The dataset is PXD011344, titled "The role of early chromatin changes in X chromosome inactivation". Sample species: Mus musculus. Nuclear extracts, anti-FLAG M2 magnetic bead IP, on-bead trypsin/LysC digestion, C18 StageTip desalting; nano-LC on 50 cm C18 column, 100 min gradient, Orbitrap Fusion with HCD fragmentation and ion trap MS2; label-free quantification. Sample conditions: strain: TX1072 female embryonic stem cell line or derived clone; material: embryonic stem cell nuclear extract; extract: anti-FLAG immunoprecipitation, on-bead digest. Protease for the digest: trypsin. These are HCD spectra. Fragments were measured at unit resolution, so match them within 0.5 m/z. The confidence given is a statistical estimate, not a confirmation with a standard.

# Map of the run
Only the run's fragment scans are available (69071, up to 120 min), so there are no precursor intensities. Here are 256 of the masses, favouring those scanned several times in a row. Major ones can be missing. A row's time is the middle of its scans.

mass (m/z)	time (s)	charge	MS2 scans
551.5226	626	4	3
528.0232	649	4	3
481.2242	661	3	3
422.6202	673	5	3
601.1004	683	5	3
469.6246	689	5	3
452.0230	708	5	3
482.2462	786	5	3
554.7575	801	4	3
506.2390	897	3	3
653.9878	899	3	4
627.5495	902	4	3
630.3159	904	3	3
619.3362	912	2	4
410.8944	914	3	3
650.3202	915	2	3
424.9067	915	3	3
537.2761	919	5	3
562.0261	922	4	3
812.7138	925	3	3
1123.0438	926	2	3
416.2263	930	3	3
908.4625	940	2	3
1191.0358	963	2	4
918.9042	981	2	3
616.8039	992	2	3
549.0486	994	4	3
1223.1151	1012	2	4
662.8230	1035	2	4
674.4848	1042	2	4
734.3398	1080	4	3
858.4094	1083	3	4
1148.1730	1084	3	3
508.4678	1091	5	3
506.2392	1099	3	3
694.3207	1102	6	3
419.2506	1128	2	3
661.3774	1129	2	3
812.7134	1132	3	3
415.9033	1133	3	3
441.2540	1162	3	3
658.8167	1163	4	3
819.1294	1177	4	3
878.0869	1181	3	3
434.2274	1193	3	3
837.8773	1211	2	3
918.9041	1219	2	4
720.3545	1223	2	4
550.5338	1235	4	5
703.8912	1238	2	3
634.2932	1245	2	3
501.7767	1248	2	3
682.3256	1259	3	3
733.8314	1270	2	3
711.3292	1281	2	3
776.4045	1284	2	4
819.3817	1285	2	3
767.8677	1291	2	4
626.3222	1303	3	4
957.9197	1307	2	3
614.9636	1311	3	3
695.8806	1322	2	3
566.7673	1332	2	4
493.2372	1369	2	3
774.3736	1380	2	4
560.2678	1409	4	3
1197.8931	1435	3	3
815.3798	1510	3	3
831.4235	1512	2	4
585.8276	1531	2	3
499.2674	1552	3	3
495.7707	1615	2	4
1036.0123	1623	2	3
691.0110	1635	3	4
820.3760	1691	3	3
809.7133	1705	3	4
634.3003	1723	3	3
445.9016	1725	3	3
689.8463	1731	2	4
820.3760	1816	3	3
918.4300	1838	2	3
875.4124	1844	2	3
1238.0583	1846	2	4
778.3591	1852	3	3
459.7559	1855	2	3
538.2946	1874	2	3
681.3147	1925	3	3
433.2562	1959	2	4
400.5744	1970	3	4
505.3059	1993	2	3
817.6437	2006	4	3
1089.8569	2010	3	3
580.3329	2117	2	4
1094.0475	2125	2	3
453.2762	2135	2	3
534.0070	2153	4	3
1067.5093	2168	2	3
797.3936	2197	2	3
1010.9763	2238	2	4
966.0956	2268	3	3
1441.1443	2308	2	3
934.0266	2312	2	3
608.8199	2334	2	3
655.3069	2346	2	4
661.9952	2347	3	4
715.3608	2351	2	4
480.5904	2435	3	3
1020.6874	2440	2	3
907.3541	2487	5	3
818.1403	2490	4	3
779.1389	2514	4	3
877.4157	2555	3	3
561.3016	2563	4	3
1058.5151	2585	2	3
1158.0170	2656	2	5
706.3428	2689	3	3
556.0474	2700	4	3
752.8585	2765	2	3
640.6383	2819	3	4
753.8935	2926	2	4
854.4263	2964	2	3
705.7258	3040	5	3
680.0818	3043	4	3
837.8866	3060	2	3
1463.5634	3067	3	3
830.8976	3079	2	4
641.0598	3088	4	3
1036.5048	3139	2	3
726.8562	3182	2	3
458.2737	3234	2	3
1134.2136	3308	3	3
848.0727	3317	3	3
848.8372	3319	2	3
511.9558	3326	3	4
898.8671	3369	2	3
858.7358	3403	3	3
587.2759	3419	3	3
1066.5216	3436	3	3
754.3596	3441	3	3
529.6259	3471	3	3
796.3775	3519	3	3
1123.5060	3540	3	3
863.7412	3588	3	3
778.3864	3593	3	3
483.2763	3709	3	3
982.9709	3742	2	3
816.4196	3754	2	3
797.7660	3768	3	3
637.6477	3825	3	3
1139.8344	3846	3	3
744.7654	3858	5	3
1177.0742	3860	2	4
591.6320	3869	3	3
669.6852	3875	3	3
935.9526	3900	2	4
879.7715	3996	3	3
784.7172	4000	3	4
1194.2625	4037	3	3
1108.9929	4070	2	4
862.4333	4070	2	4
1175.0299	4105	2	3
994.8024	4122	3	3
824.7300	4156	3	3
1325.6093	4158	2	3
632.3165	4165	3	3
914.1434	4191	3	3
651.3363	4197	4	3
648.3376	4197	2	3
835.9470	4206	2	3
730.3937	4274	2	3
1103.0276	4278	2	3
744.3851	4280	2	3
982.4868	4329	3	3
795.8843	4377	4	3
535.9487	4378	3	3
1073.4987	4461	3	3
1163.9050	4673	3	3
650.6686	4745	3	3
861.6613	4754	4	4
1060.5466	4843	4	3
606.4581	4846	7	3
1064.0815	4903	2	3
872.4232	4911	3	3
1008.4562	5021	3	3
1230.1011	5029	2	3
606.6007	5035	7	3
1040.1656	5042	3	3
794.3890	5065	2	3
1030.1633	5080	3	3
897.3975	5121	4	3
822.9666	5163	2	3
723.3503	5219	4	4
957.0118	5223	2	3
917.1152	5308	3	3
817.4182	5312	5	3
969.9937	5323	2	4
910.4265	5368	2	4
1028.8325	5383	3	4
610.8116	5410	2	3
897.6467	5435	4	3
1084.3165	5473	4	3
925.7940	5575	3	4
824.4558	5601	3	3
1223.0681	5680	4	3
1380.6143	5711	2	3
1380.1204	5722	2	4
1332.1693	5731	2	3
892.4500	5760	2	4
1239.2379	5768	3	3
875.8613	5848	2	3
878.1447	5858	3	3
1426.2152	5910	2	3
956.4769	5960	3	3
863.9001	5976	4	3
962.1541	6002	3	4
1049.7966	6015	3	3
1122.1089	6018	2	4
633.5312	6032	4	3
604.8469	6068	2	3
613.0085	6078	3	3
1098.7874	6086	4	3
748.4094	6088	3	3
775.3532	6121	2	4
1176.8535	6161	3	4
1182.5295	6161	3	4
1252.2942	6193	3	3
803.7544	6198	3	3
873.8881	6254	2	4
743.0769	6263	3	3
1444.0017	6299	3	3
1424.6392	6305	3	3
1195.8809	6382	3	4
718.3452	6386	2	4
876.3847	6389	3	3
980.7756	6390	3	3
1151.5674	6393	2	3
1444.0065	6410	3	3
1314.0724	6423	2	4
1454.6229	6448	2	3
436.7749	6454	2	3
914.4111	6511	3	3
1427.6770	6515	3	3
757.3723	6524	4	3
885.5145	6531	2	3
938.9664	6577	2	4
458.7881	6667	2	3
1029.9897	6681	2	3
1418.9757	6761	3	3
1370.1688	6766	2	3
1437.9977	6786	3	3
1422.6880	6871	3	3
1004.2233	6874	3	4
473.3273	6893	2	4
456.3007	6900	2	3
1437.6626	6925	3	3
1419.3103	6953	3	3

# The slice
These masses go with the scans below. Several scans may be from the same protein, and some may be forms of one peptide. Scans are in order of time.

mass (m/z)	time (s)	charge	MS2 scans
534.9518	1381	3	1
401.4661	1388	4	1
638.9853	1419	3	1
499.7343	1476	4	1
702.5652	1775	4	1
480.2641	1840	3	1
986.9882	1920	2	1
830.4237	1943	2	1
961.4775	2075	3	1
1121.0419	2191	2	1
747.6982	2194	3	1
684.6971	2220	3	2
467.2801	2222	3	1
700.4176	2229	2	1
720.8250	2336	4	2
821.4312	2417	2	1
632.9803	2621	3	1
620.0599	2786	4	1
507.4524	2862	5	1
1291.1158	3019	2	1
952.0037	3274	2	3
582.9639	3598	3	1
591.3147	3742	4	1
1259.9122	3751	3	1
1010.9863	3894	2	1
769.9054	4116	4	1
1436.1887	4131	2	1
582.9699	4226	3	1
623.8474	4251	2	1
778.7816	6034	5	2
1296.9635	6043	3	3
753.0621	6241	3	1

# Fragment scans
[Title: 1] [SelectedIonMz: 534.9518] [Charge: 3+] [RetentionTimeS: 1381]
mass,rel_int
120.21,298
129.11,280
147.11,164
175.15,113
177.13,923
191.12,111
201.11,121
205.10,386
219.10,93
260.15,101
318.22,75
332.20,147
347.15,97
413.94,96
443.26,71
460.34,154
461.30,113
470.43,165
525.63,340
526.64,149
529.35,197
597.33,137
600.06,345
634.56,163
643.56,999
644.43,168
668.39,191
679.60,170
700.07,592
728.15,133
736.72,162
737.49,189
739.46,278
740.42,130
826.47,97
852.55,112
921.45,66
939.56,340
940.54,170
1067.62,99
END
Best hit: GFLSMQSLAAHKGQK - 99%
From: NEDD4-binding protein 3 (N4bp3, Q8C7U1)
Assignments:
* 120.21 = F immonium
* 129.11 = y1-H2O
* 147.11 = y1
* 177.13 = a2
* 205.10 = b2
* 318.22 = b3
* 332.20 = y3
* 443.26 = y4-NH3
* 460.34 = y4
* 470.43 = y9 2+
* 529.35 = prec-H2O 3+
* 597.33 = y5
* 600.06 = y11 2+
* 634.56 = y12-H2O 2+
* 643.56 = y12 2+
* 668.39 = y6
* 700.07 = y13 2+
* 739.46 = y7
* 740.42 = y7 iso1
* 852.55 = y8
* 921.45 = y9-H2O
* 939.56 = y9
* 940.54 = y9 iso1
* 1067.62 = y10

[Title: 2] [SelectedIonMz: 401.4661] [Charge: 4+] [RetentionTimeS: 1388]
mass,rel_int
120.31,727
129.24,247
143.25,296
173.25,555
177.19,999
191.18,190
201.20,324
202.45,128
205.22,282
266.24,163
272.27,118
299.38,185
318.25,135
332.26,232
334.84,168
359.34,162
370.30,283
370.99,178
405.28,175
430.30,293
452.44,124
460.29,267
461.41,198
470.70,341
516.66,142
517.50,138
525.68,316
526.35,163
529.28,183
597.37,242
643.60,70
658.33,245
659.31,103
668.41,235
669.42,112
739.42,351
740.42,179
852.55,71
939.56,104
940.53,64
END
The same neutral mass as scan 1, at another charge and at about the same time. The peaks in common include scan 1's y4, y5, y6, y7, y8, y9, y9 2+ and y12 2+.
Best hit: GFLSMQSLAAHKGQK - 99%
From: NEDD4-binding protein 3 (N4bp3, Q8C7U1)
Assignments:
* 120.31 = F immonium
* 177.19 = a2
* 205.22 = b2
* 299.38 = y5 2+
* 318.25 = b3
* 332.26 = y3
* 334.84 = y6 2+
* 370.30 = y7 2+
* 405.28 = b4
* 460.29 = y4
* 470.70 = y9 2+
* 597.37 = y5
* 643.60 = y12 2+
* 668.41 = y6
* 669.42 = y6 iso1
* 739.42 = y7
* 740.42 = y7 iso1
* 852.55 = y8
* 939.56 = y9
* 940.53 = y9 iso1

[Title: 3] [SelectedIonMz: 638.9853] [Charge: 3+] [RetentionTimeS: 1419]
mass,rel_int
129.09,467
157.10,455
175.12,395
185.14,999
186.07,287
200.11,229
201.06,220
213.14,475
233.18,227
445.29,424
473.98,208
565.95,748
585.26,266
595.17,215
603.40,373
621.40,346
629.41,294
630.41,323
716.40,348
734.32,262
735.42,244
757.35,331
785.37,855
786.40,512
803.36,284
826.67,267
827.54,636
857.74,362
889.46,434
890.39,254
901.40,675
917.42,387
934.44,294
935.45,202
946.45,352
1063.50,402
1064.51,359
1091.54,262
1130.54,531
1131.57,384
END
Best hit: LRDSQGQPSGPFDNQIR - 90%
From: Undifferentiated embryonic cell transcription factor 1 (Utf1, Q6J1H4)
Assignments:
* 157.10 = y1-H2O
* 175.12 = y1
* 445.29 = y7 2+
* 473.98 = y8 2+
* 565.95 = y10 2+
* 785.37 = b7
* 786.40 = b7 iso1
* 889.46 = y7
* 890.39 = y7 iso1
* 901.40 = y16 2+
* 946.45 = y8
* 1130.54 = y10
* 1131.57 = y10 iso1

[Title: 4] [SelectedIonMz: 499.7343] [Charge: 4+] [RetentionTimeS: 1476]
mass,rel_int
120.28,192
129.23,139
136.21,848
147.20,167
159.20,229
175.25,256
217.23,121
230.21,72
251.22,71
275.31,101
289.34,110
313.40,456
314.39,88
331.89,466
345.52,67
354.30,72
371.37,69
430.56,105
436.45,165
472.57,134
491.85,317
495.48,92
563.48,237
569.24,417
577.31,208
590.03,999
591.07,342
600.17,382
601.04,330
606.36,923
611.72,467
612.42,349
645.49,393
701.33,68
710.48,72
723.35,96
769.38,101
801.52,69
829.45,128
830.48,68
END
Best hit: YQREIQGSYMDMYRR - 99%
From: NEDD4-binding protein 3 (N4bp3, Q8C7U1)
Assignments:
* 136.21 = Y immonium
* 175.25 = y1
* 289.34 = b4 2+
* 313.40 = y4 2+ or y2-H2O
* 436.45 = y10 3+ or y6 2+
* 495.48 = prec-H2O 4+
* 563.48 = b9 2+
* 569.24 = y13 3+
* 577.31 = b4
* 590.03 = y9 2+
* 611.72 = y14 3+
* 701.33 = y11-H2O 2+
* 710.48 = y11 2+
* 723.35 = y5-NH3
* 801.52 = b6-NH3

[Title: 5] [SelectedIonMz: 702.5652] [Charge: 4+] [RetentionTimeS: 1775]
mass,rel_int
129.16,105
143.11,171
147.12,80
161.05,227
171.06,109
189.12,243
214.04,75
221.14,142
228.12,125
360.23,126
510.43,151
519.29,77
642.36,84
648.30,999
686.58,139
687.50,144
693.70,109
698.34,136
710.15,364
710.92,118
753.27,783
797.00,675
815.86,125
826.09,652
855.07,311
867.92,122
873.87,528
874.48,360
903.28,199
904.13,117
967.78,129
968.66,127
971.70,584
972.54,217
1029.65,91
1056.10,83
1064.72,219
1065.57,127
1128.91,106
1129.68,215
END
Best hit: TSGSSMEADPNARPEEEARWEVCQK - 90%
From: NEDD4-binding protein 3 (N4bp3, Q8C7U1)
Assignments:
* 129.16 = y1-H2O
* 147.12 = y1
* 161.05 = a2
* 171.06 = b2-H2O
* 189.12 = b2
* 228.12 = b3-H2O
* 360.23 = y3-H2O
* 510.43 = y8 2+
* 648.30 = y16 3+
* 686.58 = y17 3+
* 698.34 = prec-H2O 4+
* 710.15 = y18 3+
* 753.27 = y19 3+
* 797.00 = y20 3+
* 826.09 = y21 3+
* 855.07 = y22 3+
* 873.87 = y23 3+
* 971.70 = y16 2+
* 1064.72 = y18 2+
* 1128.91 = y19 2+

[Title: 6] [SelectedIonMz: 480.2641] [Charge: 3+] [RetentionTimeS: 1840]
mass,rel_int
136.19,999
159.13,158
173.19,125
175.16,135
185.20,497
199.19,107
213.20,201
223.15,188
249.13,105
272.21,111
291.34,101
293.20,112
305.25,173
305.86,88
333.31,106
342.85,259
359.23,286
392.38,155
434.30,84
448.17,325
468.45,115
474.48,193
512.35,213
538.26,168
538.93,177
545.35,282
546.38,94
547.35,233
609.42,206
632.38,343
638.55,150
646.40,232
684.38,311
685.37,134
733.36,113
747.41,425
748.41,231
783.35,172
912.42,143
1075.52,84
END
Best hit: LLREPPTSWSPR - 99%
From: NEDD4-binding protein 3 (N4bp3, Q8C7U1)
Assignments:
* 159.13 = W immonium
* 175.16 = y1
* 199.19 = a2
* 272.21 = y2
* 305.25 = b5 2+
* 359.23 = y3
* 448.17 = b8 2+
* 474.48 = prec-H2O 3+
* 512.35 = b4
* 545.35 = y4
* 546.38 = y4 iso1
* 609.42 = b5
* 632.38 = y5
* 733.36 = y6

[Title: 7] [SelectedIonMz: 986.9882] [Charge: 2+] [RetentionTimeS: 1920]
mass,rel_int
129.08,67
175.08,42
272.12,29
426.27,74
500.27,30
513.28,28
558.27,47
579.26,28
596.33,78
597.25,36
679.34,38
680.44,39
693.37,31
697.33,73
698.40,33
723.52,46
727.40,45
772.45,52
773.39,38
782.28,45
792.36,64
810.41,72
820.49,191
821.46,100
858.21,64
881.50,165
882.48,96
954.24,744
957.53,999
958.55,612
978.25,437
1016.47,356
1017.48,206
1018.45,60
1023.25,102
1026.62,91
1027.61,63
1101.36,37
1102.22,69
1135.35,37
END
Best hit: SNGSLHTLAC(+31.99)HPPLSPGPR - 90%
From: NEDD4-binding protein 3 (N4bp3, Q8C7U1)
Assignments:
* 175.08 = y1
* 272.12 = y2
* 426.27 = y4
* 513.28 = y5
* 579.26 = b6-NH3
* 596.33 = b6
* 597.25 = b6 iso1
* 679.34 = b7-H2O
* 697.33 = b7
* 698.40 = b7 iso1
* 723.52 = y7
* 792.36 = b8-H2O
* 810.41 = b8
* 820.49 = y8
* 821.46 = y8 iso1
* 881.50 = b9
* 882.48 = b9 iso1
* 957.53 = y9
* 958.55 = y9 iso1
* 978.25 = prec-H2O 2+
* 1016.47 = b10
* 1017.48 = b10 iso1

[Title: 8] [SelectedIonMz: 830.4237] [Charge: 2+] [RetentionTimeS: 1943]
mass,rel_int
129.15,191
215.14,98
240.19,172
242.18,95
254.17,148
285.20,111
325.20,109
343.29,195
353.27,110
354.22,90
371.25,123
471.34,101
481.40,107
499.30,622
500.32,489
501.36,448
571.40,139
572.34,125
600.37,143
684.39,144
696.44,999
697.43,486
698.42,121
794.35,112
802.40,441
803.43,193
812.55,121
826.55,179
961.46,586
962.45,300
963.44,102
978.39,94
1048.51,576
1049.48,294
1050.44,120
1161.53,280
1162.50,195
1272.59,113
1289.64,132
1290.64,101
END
Best hit: LTGVQLSPSNQQEMK - 90%
From: Dixin (Dixdc1, Q80Y83)
Assignments:
* 129.15 = y1-H2O
* 215.14 = b2
* 254.17 = b3-H2O
* 343.29 = a4
* 353.27 = b4-H2O
* 371.25 = b4
* 471.34 = a5
* 481.40 = y8 2+ or b5-H2O
* 499.30 = b5
* 961.46 = y8
* 962.45 = y8 iso1
* 1048.51 = y9
* 1049.48 = y9 iso1
* 1161.53 = y10
* 1162.50 = y10 iso1
* 1272.59 = y11-NH3
* 1289.64 = y11
* 1290.64 = y11 iso1

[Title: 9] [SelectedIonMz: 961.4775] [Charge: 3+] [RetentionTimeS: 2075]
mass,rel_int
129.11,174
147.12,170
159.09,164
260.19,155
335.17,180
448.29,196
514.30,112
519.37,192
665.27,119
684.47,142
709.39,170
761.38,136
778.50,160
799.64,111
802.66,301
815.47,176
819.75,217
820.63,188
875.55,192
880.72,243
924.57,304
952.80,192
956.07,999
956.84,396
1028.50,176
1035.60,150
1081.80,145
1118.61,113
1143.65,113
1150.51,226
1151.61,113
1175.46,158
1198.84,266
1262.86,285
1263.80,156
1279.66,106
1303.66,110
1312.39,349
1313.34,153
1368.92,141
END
Best hit: NENESEKRELVFKEDGQEYAQVIK - 90%
From: Eukaryotic translation initiation factor 1A, X-chromosomal (Eif1ax, Q8BMJ3) (or a close relative)
Assignments:
* 129.11 = y1-H2O
* 147.12 = y1
* 260.19 = y2
* 665.27 = b11 2+
* 799.64 = y20 3+ or b20 3+
* 802.66 = b13 2+
* 880.72 = y22 3+
* 924.57 = b15 2+
* 952.80 = b16 2+
* 1035.60 = y9
* 1081.80 = b18 2+ or y18-H2O 2+
* 1150.51 = y10
* 1151.61 = y10 iso1
* 1198.84 = y20 2+ or b20 2+
* 1262.86 = b21 2+
* 1279.66 = y11
* 1312.39 = b22 2+
* 1368.92 = b23 2+

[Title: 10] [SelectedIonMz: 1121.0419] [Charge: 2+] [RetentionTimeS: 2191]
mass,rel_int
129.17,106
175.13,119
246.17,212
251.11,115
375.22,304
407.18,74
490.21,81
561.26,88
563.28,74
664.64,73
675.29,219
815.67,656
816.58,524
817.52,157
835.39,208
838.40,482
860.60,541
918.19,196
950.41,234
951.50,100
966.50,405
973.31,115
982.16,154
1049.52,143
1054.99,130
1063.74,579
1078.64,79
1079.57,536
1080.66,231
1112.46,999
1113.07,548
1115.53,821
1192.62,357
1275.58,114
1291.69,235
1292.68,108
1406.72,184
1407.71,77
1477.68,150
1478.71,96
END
Best hit: DYQDNKADVILKYNADEAR - 99%
From: Eukaryotic translation initiation factor 1A, X-chromosomal (Eif1ax, Q8BMJ3) (or a close relative)
Assignments:
* 175.13 = y1
* 246.17 = y2
* 251.11 = a2
* 375.22 = y3
* 407.18 = b3
* 490.21 = y4
* 561.26 = y5
* 675.29 = y6
* 835.39 = b7
* 838.40 = y7
* 860.60 = y15 2+
* 918.19 = y16 2+
* 950.41 = b8
* 951.50 = b8 iso1
* 966.50 = y8
* 982.16 = y17 2+
* 1049.52 = b9
* 1063.74 = y18 2+
* 1079.57 = y9
* 1080.66 = y9 iso1
* 1112.46 = prec-H2O 2+
* 1192.62 = y10
* 1275.58 = b11
* 1291.69 = y11
* 1292.68 = y11 iso1
* 1406.72 = y12
* 1407.71 = y12 iso1
* 1477.68 = y13
* 1478.71 = y13 iso1

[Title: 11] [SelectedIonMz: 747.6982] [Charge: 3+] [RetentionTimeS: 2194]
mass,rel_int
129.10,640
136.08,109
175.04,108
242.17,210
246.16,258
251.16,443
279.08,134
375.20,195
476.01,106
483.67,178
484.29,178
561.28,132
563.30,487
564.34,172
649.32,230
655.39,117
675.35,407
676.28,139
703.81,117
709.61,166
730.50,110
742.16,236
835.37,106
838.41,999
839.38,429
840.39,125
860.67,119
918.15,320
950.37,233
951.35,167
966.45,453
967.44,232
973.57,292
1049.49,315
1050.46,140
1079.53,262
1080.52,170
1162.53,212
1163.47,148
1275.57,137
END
Same neutral mass as scan 10, at another charge and at about the same time. Recurring here: scan 10's y3, y5, y6, y7, y8, y9, y15 2+ and y16 2+.
Best hit: DYQDNKADVILKYNADEAR - 99%
From: Eukaryotic translation initiation factor 1A, X-chromosomal (Eif1ax, Q8BMJ3) (or a close relative)
Assignments:
* 136.08 = Y immonium
* 175.04 = y1
* 246.16 = y2
* 251.16 = a2
* 279.08 = b2
* 375.20 = y3
* 476.01 = b8 2+
* 483.67 = y8 2+
* 561.28 = y5
* 655.39 = y17 3+
* 675.35 = y6
* 676.28 = y6 iso1
* 703.81 = y12 2+
* 709.61 = y18 3+
* 730.50 = y13-H2O 2+
* 835.37 = b7
* 838.41 = y7
* 839.38 = y7 iso1
* 860.67 = y15 2+
* 918.15 = y16 2+
* 950.37 = b8
* 951.35 = b8 iso1
* 966.45 = y8
* 967.44 = y8 iso1
* 1049.49 = b9
* 1050.46 = b9 iso1
* 1079.53 = y9
* 1080.52 = y9 iso1
* 1162.53 = b10
* 1163.47 = b10 iso1
* 1275.57 = b11

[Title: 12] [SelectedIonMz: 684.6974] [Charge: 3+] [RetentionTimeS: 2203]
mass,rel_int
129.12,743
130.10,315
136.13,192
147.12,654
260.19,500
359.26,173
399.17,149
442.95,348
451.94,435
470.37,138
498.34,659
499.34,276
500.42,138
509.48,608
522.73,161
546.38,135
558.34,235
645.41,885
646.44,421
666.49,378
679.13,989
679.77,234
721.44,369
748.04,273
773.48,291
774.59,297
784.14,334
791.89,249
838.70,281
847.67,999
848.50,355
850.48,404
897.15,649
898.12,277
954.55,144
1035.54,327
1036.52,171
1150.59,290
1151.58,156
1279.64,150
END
Relative to scan 9, the neutral mass is about 830.34 Da lighter. Recurring here: that scan's y1, y2, y9, y10 and y11. Shifted by that mass, divided by the ion's charge: that scan's b15 2+ to 509.48 (b8 2+ here), b21 2+ to 847.67 (b14 2+ here), b22 2+ to 897.15 (b15 2+ here).
Best hit: RELVFKEDGQEYAQVIK - 99%
From: Eukaryotic translation initiation factor 1A, X-chromosomal (Eif1ax, Q8BMJ3) (or a close relative)
Assignments:
* 129.12 = a1 or y1-H2O
* 136.13 = Y immonium
* 147.12 = y1
* 260.19 = y2
* 359.26 = y3
* 399.17 = b3
* 451.94 = b7 2+
* 498.34 = b4
* 499.34 = b4 iso1
* 509.48 = b8 2+
* 522.73 = b13 3+
* 558.34 = y5
* 645.41 = b5
* 646.44 = b5 iso1
* 666.49 = b11 2+
* 721.44 = y6
* 748.04 = b12 2+
* 773.48 = b6
* 774.59 = b13-H2O 2+
* 838.70 = b14-H2O 2+
* 847.67 = b14 2+
* 850.48 = y7
* 897.15 = b15 2+
* 1035.54 = y9
* 1036.52 = y9 iso1
* 1150.59 = y10
* 1151.58 = y10 iso1
* 1279.64 = y11

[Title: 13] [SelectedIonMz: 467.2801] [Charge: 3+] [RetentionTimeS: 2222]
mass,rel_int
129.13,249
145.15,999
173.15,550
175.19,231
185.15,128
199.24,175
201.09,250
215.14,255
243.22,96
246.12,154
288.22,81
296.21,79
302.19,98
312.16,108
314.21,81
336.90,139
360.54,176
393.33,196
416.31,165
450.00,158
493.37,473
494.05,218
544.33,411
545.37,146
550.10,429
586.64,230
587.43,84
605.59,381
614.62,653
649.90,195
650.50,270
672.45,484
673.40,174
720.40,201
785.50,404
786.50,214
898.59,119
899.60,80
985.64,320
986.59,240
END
Best hit: TAEISLLKQQLR - 99%
From: NEDD4-binding protein 3 (N4bp3, Q8C7U1)
Assignments:
* 145.15 = a2
* 173.15 = b2
* 175.19 = y1
* 288.22 = y2
* 302.19 = b3
* 336.90 = y5 2+
* 393.33 = y6 2+
* 416.31 = y3
* 450.00 = y7 2+
* 493.37 = y8 2+
* 544.33 = y4
* 545.37 = y4 iso1
* 550.10 = y9 2+
* 605.59 = y10-H2O 2+
* 614.62 = y10 2+
* 649.90 = y11 2+
* 672.45 = y5
* 673.40 = y5 iso1
* 785.50 = y6
* 786.50 = y6 iso1
* 898.59 = y7
* 899.60 = y7 iso1
* 985.64 = y8
* 986.59 = y8 iso1

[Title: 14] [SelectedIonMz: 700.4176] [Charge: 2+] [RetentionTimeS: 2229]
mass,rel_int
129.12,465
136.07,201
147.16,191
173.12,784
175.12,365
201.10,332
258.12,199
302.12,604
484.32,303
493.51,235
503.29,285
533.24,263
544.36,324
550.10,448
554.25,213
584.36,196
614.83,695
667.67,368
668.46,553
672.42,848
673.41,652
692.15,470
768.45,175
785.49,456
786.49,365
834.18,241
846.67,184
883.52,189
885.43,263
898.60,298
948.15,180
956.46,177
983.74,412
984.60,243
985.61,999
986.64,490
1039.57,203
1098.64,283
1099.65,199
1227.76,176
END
The same neutral mass as scan 13, at another charge and at about the same time. Shared peaks include that scan's y4, y5, y6, y7, y8, y8 2+, y9 2+ and y10 2+.
Best hit: TAEISLLKQQLR - 99%
From: NEDD4-binding protein 3 (N4bp3, Q8C7U1)
Assignments:
* 173.12 = b2
* 175.12 = y1
* 302.12 = b3
* 484.32 = b5-H2O or y8-H2O 2+
* 493.51 = y8 2+
* 544.36 = y4
* 550.10 = y9 2+
* 614.83 = y10 2+
* 672.42 = y5
* 768.45 = y6-NH3
* 785.49 = y6
* 898.60 = y7
* 984.60 = b9
* 985.61 = y8
* 986.64 = y8 iso1
* 1098.64 = y9
* 1099.65 = y9 iso1
* 1227.76 = y10

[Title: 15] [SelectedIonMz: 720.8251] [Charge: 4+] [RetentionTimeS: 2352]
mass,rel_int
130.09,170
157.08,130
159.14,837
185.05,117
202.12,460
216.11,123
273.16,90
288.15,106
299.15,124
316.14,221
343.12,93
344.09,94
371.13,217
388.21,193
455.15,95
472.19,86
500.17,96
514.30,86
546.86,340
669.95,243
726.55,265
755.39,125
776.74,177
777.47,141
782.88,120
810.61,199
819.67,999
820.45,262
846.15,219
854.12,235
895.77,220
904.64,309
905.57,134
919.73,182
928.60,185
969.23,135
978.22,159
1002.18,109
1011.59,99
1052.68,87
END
Best hit: SNWEAGNTFTC(+31.99)SVLHEGLHNHHTEK - 35%
From: Ig gamma-1 chain C region, membrane-bound form (Ighg1, P01869), if the peptide is right
Assignments:
* 130.09 = y1-NH3
* 159.14 = W immonium
* 185.05 = b2-NH3
* 202.12 = b2
* 371.13 = b3-NH3
* 388.21 = b3
* 500.17 = b4-NH3
* 514.30 = y4
* 546.86 = y14 3+
* 669.95 = y11 2+
* 726.55 = y12 2+
* 810.61 = y14-H2O 2+
* 819.67 = y14 2+
* 904.64 = b16 2+
* 928.60 = y16-H2O 2+
* 1002.18 = y17-H2O 2+
* 1052.68 = y18-H2O 2+

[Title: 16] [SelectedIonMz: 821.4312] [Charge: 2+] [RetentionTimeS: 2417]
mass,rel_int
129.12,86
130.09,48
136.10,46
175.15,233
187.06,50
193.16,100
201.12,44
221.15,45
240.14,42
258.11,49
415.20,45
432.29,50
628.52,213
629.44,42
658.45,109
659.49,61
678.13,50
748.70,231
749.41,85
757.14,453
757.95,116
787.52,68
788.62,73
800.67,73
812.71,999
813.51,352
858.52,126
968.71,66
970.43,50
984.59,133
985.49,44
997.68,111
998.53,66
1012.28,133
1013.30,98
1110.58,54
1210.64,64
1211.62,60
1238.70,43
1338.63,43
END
Best hit: EGAEQLRAELLQER - 99%
From: NEDD4-binding protein 3 (N4bp3, Q8C7U1)
Assignments:
* 175.15 = y1
* 187.06 = b2
* 240.14 = b3-H2O
* 258.11 = b3
* 415.20 = y3-NH3
* 432.29 = y3
* 628.52 = y10 2+ or b6
* 658.45 = y5
* 659.49 = y5 iso1
* 757.14 = y13 2+
* 787.52 = y6
* 812.71 = prec-H2O 2+
* 858.52 = y7
* 984.59 = b9
* 985.49 = b9 iso1
* 997.68 = y8-NH3
* 998.53 = y8-NH3 iso1
* 1210.64 = b11
* 1211.62 = b11 iso1
* 1238.70 = y10-NH3
* 1338.63 = b12

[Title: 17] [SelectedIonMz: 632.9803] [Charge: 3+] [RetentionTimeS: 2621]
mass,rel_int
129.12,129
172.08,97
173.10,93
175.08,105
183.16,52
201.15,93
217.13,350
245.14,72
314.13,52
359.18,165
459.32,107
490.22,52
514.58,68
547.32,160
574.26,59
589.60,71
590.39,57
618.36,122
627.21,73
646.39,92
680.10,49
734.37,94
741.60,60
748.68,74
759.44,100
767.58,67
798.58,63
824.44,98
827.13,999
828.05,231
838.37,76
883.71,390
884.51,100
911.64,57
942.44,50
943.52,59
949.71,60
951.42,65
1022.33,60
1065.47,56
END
Best hit: MLGNGRLEAMCFDGVKR - 99%
From: Eukaryotic translation initiation factor 1A, X-chromosomal (Eif1ax, Q8BMJ3)
Assignments:
* 175.08 = y1
* 217.13 = a2
* 245.14 = b2
* 459.32 = y4
* 574.26 = y5
* 589.60 = y16 3+
* 627.21 = prec-H2O 3+
* 741.60 = y13 2+
* 748.68 = b14 2+
* 798.58 = y14 2+
* 824.44 = y7
* 827.13 = y15 2+
* 883.71 = y16 2+
* 942.44 = b9

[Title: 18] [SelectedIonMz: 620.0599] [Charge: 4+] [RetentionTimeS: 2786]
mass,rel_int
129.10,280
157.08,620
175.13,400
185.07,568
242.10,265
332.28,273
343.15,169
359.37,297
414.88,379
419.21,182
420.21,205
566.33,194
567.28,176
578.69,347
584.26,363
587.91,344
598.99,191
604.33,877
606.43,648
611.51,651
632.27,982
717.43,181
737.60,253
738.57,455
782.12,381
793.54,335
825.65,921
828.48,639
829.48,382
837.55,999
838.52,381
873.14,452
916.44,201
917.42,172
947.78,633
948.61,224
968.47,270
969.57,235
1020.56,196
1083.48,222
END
Best hit: SPGTGPSPFSSSLGHINHLGGSLDR - 90%
From: NEDD4-binding protein 3 (N4bp3, Q8C7U1)
Assignments:
* 157.08 = a2 or y1-H2O
* 175.13 = y1
* 185.07 = b2
* 242.10 = b3
* 343.15 = b4
* 359.37 = y7 2+
* 566.33 = b7-H2O
* 584.26 = b7
* 587.91 = b18 3+
* 604.33 = y6
* 632.27 = y18 3+
* 717.43 = y7
* 738.57 = y14 2+
* 782.12 = y15 2+
* 825.65 = y16 2+
* 828.48 = b9
* 829.48 = b9 iso1
* 947.78 = y18 2+
* 968.47 = y9

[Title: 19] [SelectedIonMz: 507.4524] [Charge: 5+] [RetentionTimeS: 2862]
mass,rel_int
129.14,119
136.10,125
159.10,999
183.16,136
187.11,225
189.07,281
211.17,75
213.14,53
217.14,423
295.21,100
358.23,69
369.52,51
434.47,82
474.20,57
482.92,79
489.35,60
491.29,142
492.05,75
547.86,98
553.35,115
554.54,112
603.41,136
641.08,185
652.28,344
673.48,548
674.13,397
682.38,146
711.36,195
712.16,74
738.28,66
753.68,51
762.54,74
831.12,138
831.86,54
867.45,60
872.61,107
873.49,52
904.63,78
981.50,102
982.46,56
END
Best hit: SVSELPIM(+15.99)HQDWLNGKEFKCR - 99%
From: Ig gamma-1 chain C region, membrane-bound form (Ighg1, P01869)
Assignments:
* 159.10 = W immonium
* 187.11 = b2
* 434.47 = y7 2+
* 491.29 = y8 2+
* 547.86 = y9 2+
* 553.35 = y4
* 603.41 = y14 3+
* 641.08 = y10 2+
* 673.48 = y16 3+
* 682.38 = y5
* 711.36 = b12-H2O 2+ or y17 3+
* 762.54 = y12 2+
* 831.12 = y13 2+
* 867.45 = y7
* 904.63 = y14 2+
* 981.50 = y8
* 982.46 = y8 iso1

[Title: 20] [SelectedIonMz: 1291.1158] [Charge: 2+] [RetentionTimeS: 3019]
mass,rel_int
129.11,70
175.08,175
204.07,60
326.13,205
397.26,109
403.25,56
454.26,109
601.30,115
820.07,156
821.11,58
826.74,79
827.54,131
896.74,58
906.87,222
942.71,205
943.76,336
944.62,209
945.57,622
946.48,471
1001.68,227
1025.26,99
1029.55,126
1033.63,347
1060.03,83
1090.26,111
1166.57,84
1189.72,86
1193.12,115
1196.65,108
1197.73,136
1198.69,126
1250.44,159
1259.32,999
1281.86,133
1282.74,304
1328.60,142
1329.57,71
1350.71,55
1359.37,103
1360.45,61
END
Best hit: SVSELPIM(+15.99)HQDWLNGKEFKC(+47.98)R - 40%
From: Ig gamma-1 chain C region, membrane-bound form (Ighg1, P01869), if the peptide is right
Assignments:
* 175.08 = y1
* 326.13 = y2
* 403.25 = b4
* 454.26 = y3
* 601.30 = y4
* 1029.55 = y8
* 1033.63 = y16 2+
* 1090.26 = y17 2+
* 1328.60 = y10
* 1329.57 = y10 iso1

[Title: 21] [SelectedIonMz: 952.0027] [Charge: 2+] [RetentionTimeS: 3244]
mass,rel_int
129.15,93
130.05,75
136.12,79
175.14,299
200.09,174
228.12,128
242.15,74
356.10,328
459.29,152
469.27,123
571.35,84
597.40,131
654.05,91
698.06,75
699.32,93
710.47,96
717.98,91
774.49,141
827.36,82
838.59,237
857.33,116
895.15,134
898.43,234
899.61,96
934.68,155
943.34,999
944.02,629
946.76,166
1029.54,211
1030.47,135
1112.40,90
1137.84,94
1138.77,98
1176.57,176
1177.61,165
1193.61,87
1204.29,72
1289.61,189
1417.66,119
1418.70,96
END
Best hit: NLQLQLFMAQQEQRR - 99%
From: NEDD4-binding protein 3 (N4bp3, Q8C7U1)
Assignments:
* 175.14 = y1
* 200.09 = a2
* 228.12 = b2
* 356.10 = b3
* 459.29 = y3
* 469.27 = b4
* 571.35 = y4-NH3
* 597.40 = b5 or y9 2+
* 654.05 = y10 2+
* 699.32 = y5-NH3
* 710.47 = b6
* 717.98 = y11 2+
* 774.49 = y12 2+
* 827.36 = y6-NH3
* 838.59 = y13 2+
* 895.15 = y14 2+
* 898.43 = y7-NH3
* 899.61 = y7-NH3 iso1
* 943.34 = prec-H2O 2+
* 1029.54 = y8-NH3
* 1030.47 = y8-NH3 iso1
* 1176.57 = y9-NH3
* 1177.61 = y9-NH3 iso1
* 1193.61 = y9
* 1289.61 = y10-NH3
* 1417.66 = y11-NH3
* 1418.70 = y11-NH3 iso1

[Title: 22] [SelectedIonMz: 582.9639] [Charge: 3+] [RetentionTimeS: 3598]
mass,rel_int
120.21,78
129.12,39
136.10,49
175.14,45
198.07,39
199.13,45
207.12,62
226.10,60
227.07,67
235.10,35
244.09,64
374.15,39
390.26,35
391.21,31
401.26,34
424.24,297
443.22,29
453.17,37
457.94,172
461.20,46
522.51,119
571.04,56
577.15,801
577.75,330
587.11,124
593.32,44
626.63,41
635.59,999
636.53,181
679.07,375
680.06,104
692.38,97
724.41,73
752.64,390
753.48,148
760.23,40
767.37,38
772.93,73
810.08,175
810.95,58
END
Best hit: QDFSPEELRAALAGSR - 99%
From: NEDD4-binding protein 3 (N4bp3, Q8C7U1)
Assignments:
* 120.21 = F immonium
* 175.14 = y1
* 226.10 = b2-H2O
* 227.07 = b2-NH3
* 374.15 = b3-NH3
* 390.26 = y4
* 401.26 = y8 2+
* 424.24 = y12 3+
* 457.94 = y9 2+
* 461.20 = b4-NH3
* 522.51 = y10 2+
* 577.15 = prec-H2O 3+
* 587.11 = y11 2+ or b10 2+
* 635.59 = y12 2+
* 679.07 = y13 2+
* 752.64 = y14 2+
* 810.08 = y15 2+

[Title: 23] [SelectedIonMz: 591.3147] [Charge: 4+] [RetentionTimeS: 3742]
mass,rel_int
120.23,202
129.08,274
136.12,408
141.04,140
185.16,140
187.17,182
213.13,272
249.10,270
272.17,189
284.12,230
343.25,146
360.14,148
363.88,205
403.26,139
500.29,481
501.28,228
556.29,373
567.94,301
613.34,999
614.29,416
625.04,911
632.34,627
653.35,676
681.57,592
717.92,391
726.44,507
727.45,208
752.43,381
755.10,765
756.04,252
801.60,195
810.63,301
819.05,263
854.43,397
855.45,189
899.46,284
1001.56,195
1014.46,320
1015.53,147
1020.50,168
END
Best hit: RVEDLLQFINSSEAKPVSSSR - 99%
From: Protein FAM193A (Fam193a, Q8CGI1)
Assignments:
* 120.23 = F immonium
* 129.08 = a1
* 363.88 = b6 2+
* 500.29 = b4
* 567.94 = y11 2+
* 613.34 = b5
* 614.29 = b5 iso1
* 625.04 = y12 2+
* 632.34 = y6
* 681.57 = y13 2+
* 726.44 = b6
* 727.45 = b6 iso1
* 755.10 = y14 2+
* 819.05 = y15 2+
* 854.43 = b7
* 855.45 = b7 iso1
* 1001.56 = b8

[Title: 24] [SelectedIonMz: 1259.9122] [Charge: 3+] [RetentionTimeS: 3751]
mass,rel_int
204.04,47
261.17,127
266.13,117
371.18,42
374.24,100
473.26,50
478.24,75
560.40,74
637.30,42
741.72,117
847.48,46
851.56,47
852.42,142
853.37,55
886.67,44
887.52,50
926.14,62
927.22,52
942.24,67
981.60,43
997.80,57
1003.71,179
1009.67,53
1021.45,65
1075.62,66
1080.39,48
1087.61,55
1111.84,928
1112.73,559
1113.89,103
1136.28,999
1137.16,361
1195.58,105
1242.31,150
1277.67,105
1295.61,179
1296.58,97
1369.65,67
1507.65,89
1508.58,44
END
Best hit: ALEAAASHTPMGSAPDPPAPDSAYCSSSSSSSSLSVLGGK - 90%
From: GAS2-like protein 1 (Gas2l1, Q8JZP9)
Assignments:
* 204.04 = y2
* 261.17 = y3
* 374.24 = y4
* 473.26 = y5
* 560.40 = y6
* 847.48 = y9
* 851.56 = b18 2+
* 852.42 = b9
* 853.37 = b9 iso1
* 1003.71 = y21 2+
* 1021.45 = y11
* 1080.39 = b11
* 1087.61 = y23 2+
* 1136.28 = y24 2+
* 1195.58 = y13
* 1242.31 = y26 2+
* 1277.67 = y27 2+ or b14-H2O
* 1295.61 = b14
* 1296.58 = b14 iso1
* 1369.65 = y15
* 1507.65 = b16
* 1508.58 = b16 iso1

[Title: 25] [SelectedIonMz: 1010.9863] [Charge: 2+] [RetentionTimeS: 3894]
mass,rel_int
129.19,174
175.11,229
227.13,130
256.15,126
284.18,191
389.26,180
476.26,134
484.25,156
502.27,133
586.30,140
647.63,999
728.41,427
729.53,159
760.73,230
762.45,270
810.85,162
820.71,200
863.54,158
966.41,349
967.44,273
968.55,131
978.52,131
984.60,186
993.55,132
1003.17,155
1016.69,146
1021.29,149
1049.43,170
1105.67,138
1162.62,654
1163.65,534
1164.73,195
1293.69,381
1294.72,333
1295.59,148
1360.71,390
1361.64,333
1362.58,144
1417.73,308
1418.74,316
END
Best hit: SSVDSQGPTPVCTPTFLER - 99%
From: MKI67 FHA domain-interacting nucleolar phosphoprotein (Nifk, Q91VE6)
Assignments:
* 175.11 = b2 or y1
* 256.15 = b3-H2O
* 389.26 = b4
* 476.26 = b5
* 586.30 = b6-H2O
* 762.45 = y6
* 863.54 = y7
* 966.41 = y8
* 967.44 = y8 iso1
* 1162.62 = y10
* 1163.65 = y10 iso1
* 1360.71 = y12
* 1361.64 = y12 iso1
* 1417.73 = y13
* 1418.74 = y13 iso1

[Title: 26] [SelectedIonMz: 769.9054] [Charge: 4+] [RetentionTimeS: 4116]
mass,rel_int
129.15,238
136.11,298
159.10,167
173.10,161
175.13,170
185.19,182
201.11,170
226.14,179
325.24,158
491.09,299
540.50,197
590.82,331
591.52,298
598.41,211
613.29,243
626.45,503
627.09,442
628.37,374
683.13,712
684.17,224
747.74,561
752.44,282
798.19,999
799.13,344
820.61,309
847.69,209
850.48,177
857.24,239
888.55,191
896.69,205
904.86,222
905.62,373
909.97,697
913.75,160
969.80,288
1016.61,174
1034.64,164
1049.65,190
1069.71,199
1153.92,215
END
Best hit: ATPQVSSVPAAEEDVTEIATVPGVPTRTPR via the M+1 peak - 99%
From: GAS2-like protein 1 (Gas2l1, Q8JZP9)
Assignments:
* 173.10 = b2
* 175.13 = y1
* 491.09 = y9 2+
* 540.50 = y10 2+
* 590.82 = y11 2+
* 613.29 = y5-NH3
* 626.45 = y12 2+
* 683.13 = y13 2+
* 747.74 = y14 2+
* 752.44 = b8-H2O
* 798.19 = y15 2+
* 847.69 = y16 2+ or b17-H2O 2+
* 850.48 = b9-NH3
* 904.86 = y17 2+
* 969.80 = y18 2+
* 1069.71 = y20 2+
* 1153.92 = y22 2+

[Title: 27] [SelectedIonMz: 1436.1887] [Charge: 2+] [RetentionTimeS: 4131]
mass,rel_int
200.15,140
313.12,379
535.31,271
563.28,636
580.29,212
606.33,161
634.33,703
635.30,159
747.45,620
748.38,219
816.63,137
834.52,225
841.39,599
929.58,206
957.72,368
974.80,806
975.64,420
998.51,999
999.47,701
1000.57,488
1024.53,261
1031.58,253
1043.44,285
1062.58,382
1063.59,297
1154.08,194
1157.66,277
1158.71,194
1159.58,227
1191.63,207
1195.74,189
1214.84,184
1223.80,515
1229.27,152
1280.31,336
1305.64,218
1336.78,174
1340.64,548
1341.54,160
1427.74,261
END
Best hit: AQLLHALSLDEGGPEPSLSDSSSGGSFGR - 99%
From: NEDD4-binding protein 3 (N4bp3, Q8C7U1)
Assignments:
* 200.15 = b2
* 313.12 = b3
* 535.31 = a5
* 563.28 = b5
* 580.29 = y6
* 606.33 = a6
* 634.33 = b6
* 635.30 = b6 iso1
* 747.45 = b7
* 748.38 = b7 iso1
* 834.52 = b8
* 841.39 = y9
* 929.58 = b9-H2O
* 1043.44 = y11
* 1062.58 = b10
* 1063.59 = b10 iso1
* 1191.63 = b11
* 1223.80 = y25 2+
* 1280.31 = y26 2+
* 1305.64 = b13
* 1336.78 = y27 2+
* 1340.64 = y14
* 1341.54 = y14 iso1

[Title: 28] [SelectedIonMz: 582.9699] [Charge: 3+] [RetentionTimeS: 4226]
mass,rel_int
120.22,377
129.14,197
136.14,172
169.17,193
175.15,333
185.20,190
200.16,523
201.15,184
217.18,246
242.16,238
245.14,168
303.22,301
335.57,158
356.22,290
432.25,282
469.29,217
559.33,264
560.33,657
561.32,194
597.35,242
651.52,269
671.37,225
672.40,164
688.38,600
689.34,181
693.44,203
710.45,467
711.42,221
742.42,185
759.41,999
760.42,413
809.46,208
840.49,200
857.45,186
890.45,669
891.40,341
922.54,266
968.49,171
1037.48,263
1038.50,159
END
Relative to scan 21, this peptide measures about 156.10 Da lighter. The peaks in common include that scan's b3, b4, b6 and y1. Shifted by that mass: that scan's y3 to 303.22 (y2 here), y9 to 1037.48 (y8 here).
Best hit: NLQLQLFMAQQEQR - 99%
From: NEDD4-binding protein 3 (N4bp3, Q8C7U1)
Assignments:
* 120.22 = F immonium
* 175.15 = y1
* 200.16 = a2
* 303.22 = y2
* 356.22 = b3
* 432.25 = y3
* 469.29 = b4
* 560.33 = y4
* 561.32 = y4 iso1
* 597.35 = b5
* 671.37 = y5-NH3
* 688.38 = y5
* 689.34 = y5 iso1
* 693.44 = b6-NH3
* 710.45 = b6
* 711.42 = b6 iso1
* 742.42 = y6-NH3
* 759.41 = y6
* 840.49 = b7-NH3
* 857.45 = b7
* 890.45 = y7
* 891.40 = y7 iso1
* 1037.48 = y8
* 1038.50 = y8 iso1

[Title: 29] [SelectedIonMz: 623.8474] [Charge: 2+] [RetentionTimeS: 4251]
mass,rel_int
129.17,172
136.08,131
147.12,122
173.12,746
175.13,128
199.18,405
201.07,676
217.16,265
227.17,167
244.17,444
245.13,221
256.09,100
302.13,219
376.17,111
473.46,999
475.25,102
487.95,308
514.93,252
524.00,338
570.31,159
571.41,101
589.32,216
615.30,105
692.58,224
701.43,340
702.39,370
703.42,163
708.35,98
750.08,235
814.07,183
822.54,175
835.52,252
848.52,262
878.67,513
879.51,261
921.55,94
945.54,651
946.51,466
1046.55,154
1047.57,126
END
Best hit: SLTPFMVNIPK - 99%
From: Dixin (Dixdc1, Q80Y83)
Assignments:
* 129.17 = y1-H2O
* 147.12 = y1
* 173.12 = a2
* 201.07 = b2
* 227.17 = y2-NH3
* 244.17 = y2
* 302.13 = b3
* 473.46 = y8 2+
* 514.93 = y9-H2O 2+
* 524.00 = y9 2+
* 570.31 = y5
* 701.43 = y6
* 848.52 = y7
* 945.54 = y8
* 946.51 = y8 iso1
* 1046.55 = y9
* 1047.57 = y9 iso1

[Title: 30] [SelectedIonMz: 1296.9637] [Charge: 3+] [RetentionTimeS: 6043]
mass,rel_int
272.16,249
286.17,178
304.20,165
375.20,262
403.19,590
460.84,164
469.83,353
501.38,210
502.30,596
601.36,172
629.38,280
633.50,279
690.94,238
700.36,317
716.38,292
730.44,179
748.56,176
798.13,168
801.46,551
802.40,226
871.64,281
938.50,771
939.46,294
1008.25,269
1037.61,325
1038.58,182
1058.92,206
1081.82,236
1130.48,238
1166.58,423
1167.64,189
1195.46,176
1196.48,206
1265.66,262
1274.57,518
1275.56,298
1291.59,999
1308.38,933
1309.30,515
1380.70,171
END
Best hit: VTCVVVDISKDDPEVQFSWFVDDVEVHTAQTQPR - 99%
From: Ig gamma-1 chain C region, membrane-bound form (Ighg1, P01869)
Assignments:
* 272.16 = y2
* 286.17 = b3-H2O
* 304.20 = b3
* 375.20 = a4
* 403.19 = b4
* 469.83 = y8 2+
* 501.38 = y4
* 502.30 = b5
* 601.36 = b6
* 629.38 = y5
* 633.50 = y11 2+
* 690.94 = y12 2+
* 700.36 = y6
* 716.38 = b7
* 748.56 = y13 2+
* 798.13 = y14 2+
* 801.46 = y7
* 802.40 = y7 iso1
* 871.64 = y15 2+
* 938.50 = y8
* 939.46 = y8 iso1
* 1008.25 = y17 2+
* 1037.61 = y9
* 1038.58 = y9 iso1
* 1081.82 = y18 2+
* 1166.58 = y10
* 1167.64 = y10 iso1
* 1195.46 = y20 2+
* 1265.66 = y11
* 1274.57 = b12
* 1275.56 = b12 iso1
* 1308.38 = y22 2+
* 1380.70 = y12

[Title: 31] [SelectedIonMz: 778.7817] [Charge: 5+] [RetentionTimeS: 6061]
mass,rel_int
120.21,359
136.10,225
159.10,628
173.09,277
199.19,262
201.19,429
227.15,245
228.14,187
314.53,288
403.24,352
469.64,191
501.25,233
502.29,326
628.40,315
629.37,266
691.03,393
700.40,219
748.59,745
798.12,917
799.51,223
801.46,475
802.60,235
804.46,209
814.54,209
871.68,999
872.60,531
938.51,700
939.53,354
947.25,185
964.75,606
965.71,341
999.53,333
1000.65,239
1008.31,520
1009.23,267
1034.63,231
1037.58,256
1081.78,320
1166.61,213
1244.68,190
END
Best hit: VTCVVVDISKDDPEVQFSWFVDDVEVHTAQTQPR via the M+1 peak - 90%
From: Ig gamma-1 chain C region, membrane-bound form (Ighg1, P01869)
Assignments:
* 120.21 = F immonium
* 159.10 = W immonium
* 173.09 = a2
* 201.19 = b2
* 403.24 = b4
* 469.64 = y8 2+
* 501.25 = y4
* 502.29 = b5
* 629.37 = y5
* 691.03 = y12 2+
* 700.40 = y6
* 748.59 = y13 2+
* 798.12 = y14 2+
* 801.46 = y7
* 802.60 = y7 iso1
* 871.68 = y15 2+
* 938.51 = y8
* 939.53 = y8 iso1
* 964.75 = y16 2+
* 1008.31 = y17 2+
* 1037.58 = y9
* 1081.78 = y18 2+
* 1166.61 = y10

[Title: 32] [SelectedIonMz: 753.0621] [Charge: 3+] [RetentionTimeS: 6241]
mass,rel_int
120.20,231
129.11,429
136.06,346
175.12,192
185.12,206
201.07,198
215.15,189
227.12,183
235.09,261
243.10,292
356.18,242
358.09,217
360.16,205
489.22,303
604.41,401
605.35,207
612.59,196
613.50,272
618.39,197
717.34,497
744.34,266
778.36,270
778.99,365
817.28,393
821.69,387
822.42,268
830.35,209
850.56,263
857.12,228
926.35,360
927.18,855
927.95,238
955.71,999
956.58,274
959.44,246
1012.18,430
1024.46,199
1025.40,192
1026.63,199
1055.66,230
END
Best hit: FSLGPLSPEKLEEILDEANR - 99%
From: Proline/serine-rich coiled-coil protein 1 (Psrc1, Q9D0P7)
Assignments:
* 175.12 = y1
* 235.09 = b2
* 360.16 = y3
* 489.22 = y4
* 604.41 = y5
* 605.35 = y5 iso1
* 618.39 = y16 3+
* 717.34 = y6
* 778.36 = y13 2+
* 821.69 = y14 2+
* 830.35 = y7
* 927.18 = y16 2+
* 955.71 = y17 2+
* 959.44 = y8
* 1012.18 = y18 2+
* 1055.66 = y19 2+

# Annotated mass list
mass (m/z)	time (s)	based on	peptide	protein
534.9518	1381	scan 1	GFLSMQSLAAHKGQK	N4bp3
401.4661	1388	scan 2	GFLSMQSLAAHKGQK	N4bp3
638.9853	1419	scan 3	LRDSQGQPSGPFDNQIR	Utf1
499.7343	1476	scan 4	YQREIQGSYMDMYRR	N4bp3
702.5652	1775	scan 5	TSGSSMEADPNARPEEEARWEVCQK	N4bp3
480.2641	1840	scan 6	LLREPPTSWSPR	N4bp3
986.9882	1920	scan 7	SNGSLHTLAC(+31.99)HPPLSPGPR	N4bp3
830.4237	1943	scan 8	LTGVQLSPSNQQEMK	Dixdc1
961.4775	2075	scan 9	NENESEKRELVFKEDGQEYAQVIK	Eif1ax (or a close relative)
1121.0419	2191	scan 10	DYQDNKADVILKYNADEAR	Eif1ax (or a close relative)
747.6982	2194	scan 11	DYQDNKADVILKYNADEAR	Eif1ax (or a close relative)
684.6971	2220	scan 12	RELVFKEDGQEYAQVIK	Eif1ax (or a close relative)
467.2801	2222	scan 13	TAEISLLKQQLR	N4bp3
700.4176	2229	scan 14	TAEISLLKQQLR	N4bp3
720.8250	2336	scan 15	SNWEAGNTFTC(+31.99)SVLHEGLHNHHTEK (only a guess)	Ighg1, if the peptide is right
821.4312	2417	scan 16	EGAEQLRAELLQER	N4bp3
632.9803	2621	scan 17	MLGNGRLEAMCFDGVKR	Eif1ax
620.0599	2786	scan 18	SPGTGPSPFSSSLGHINHLGGSLDR	N4bp3
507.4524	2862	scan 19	SVSELPIM(+15.99)HQDWLNGKEFKCR	Ighg1
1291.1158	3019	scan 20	SVSELPIM(+15.99)HQDWLNGKEFKC(+47.98)R (only a guess)	Ighg1, if the peptide is right
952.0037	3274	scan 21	NLQLQLFMAQQEQRR	N4bp3
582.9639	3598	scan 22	QDFSPEELRAALAGSR	N4bp3
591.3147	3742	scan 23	RVEDLLQFINSSEAKPVSSSR	Fam193a
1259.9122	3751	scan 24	ALEAAASHTPMGSAPDPPAPDSAYCSSSSSSSSLSVLGGK	Gas2l1
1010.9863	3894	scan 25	SSVDSQGPTPVCTPTFLER	Nifk
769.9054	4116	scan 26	ATPQVSSVPAAEEDVTEIATVPGVPTRTPR via the M+1 peak	Gas2l1
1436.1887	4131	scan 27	AQLLHALSLDEGGPEPSLSDSSSGGSFGR	N4bp3
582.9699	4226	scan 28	NLQLQLFMAQQEQR	N4bp3
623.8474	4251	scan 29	SLTPFMVNIPK	Dixdc1
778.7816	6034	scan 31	VTCVVVDISKDDPEVQFSWFVDDVEVHTAQTQPR via the M+1 peak	Ighg1
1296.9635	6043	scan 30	VTCVVVDISKDDPEVQFSWFVDDVEVHTAQTQPR	Ighg1
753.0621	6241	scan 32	FSLGPLSPEKLEEILDEANR	Psrc1

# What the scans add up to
- Scans 1, 2, 4, 5, 6, 7, 13, 14, 16, 18, 21, 22, 27 and 28: 12 peptides of NEDD4-binding protein 3 (N4bp3, Q8C7U1). These scans cover residues 22-37, 123-137, 141-159, 165-218, 311-325, 342-378, 456-469, 496-510 and 520-531 of its 537 residues.
- Scans 8 and 29: 2 peptides of Dixin (Dixdc1, Q80Y83). These scans cover residues 94-108 and 638-648 of its 711 residues.
- Scans 9, 10, 11, 12 and 17: 4 peptides of Eukaryotic translation initiation factor 1A, X-chromosomal (Eif1ax, Q8BMJ3). These scans cover residues 17-57 and 83-101 of its 144 residues. 3 of the peptides could also come from a close relative.
- Scans 19, 30 and 31: 2 peptides of Ig gamma-1 chain C region, membrane-bound form (Ighg1, P01869). These scans cover residues 136-169 and 179-199 of its 393 residues. Scans 15 and 20 may belong here too.
- Scans 24 and 26: 2 peptides of GAS2-like protein 1 (Gas2l1, Q8JZP9). These scans cover residues 170-199 and 534-573 of its 678 residues.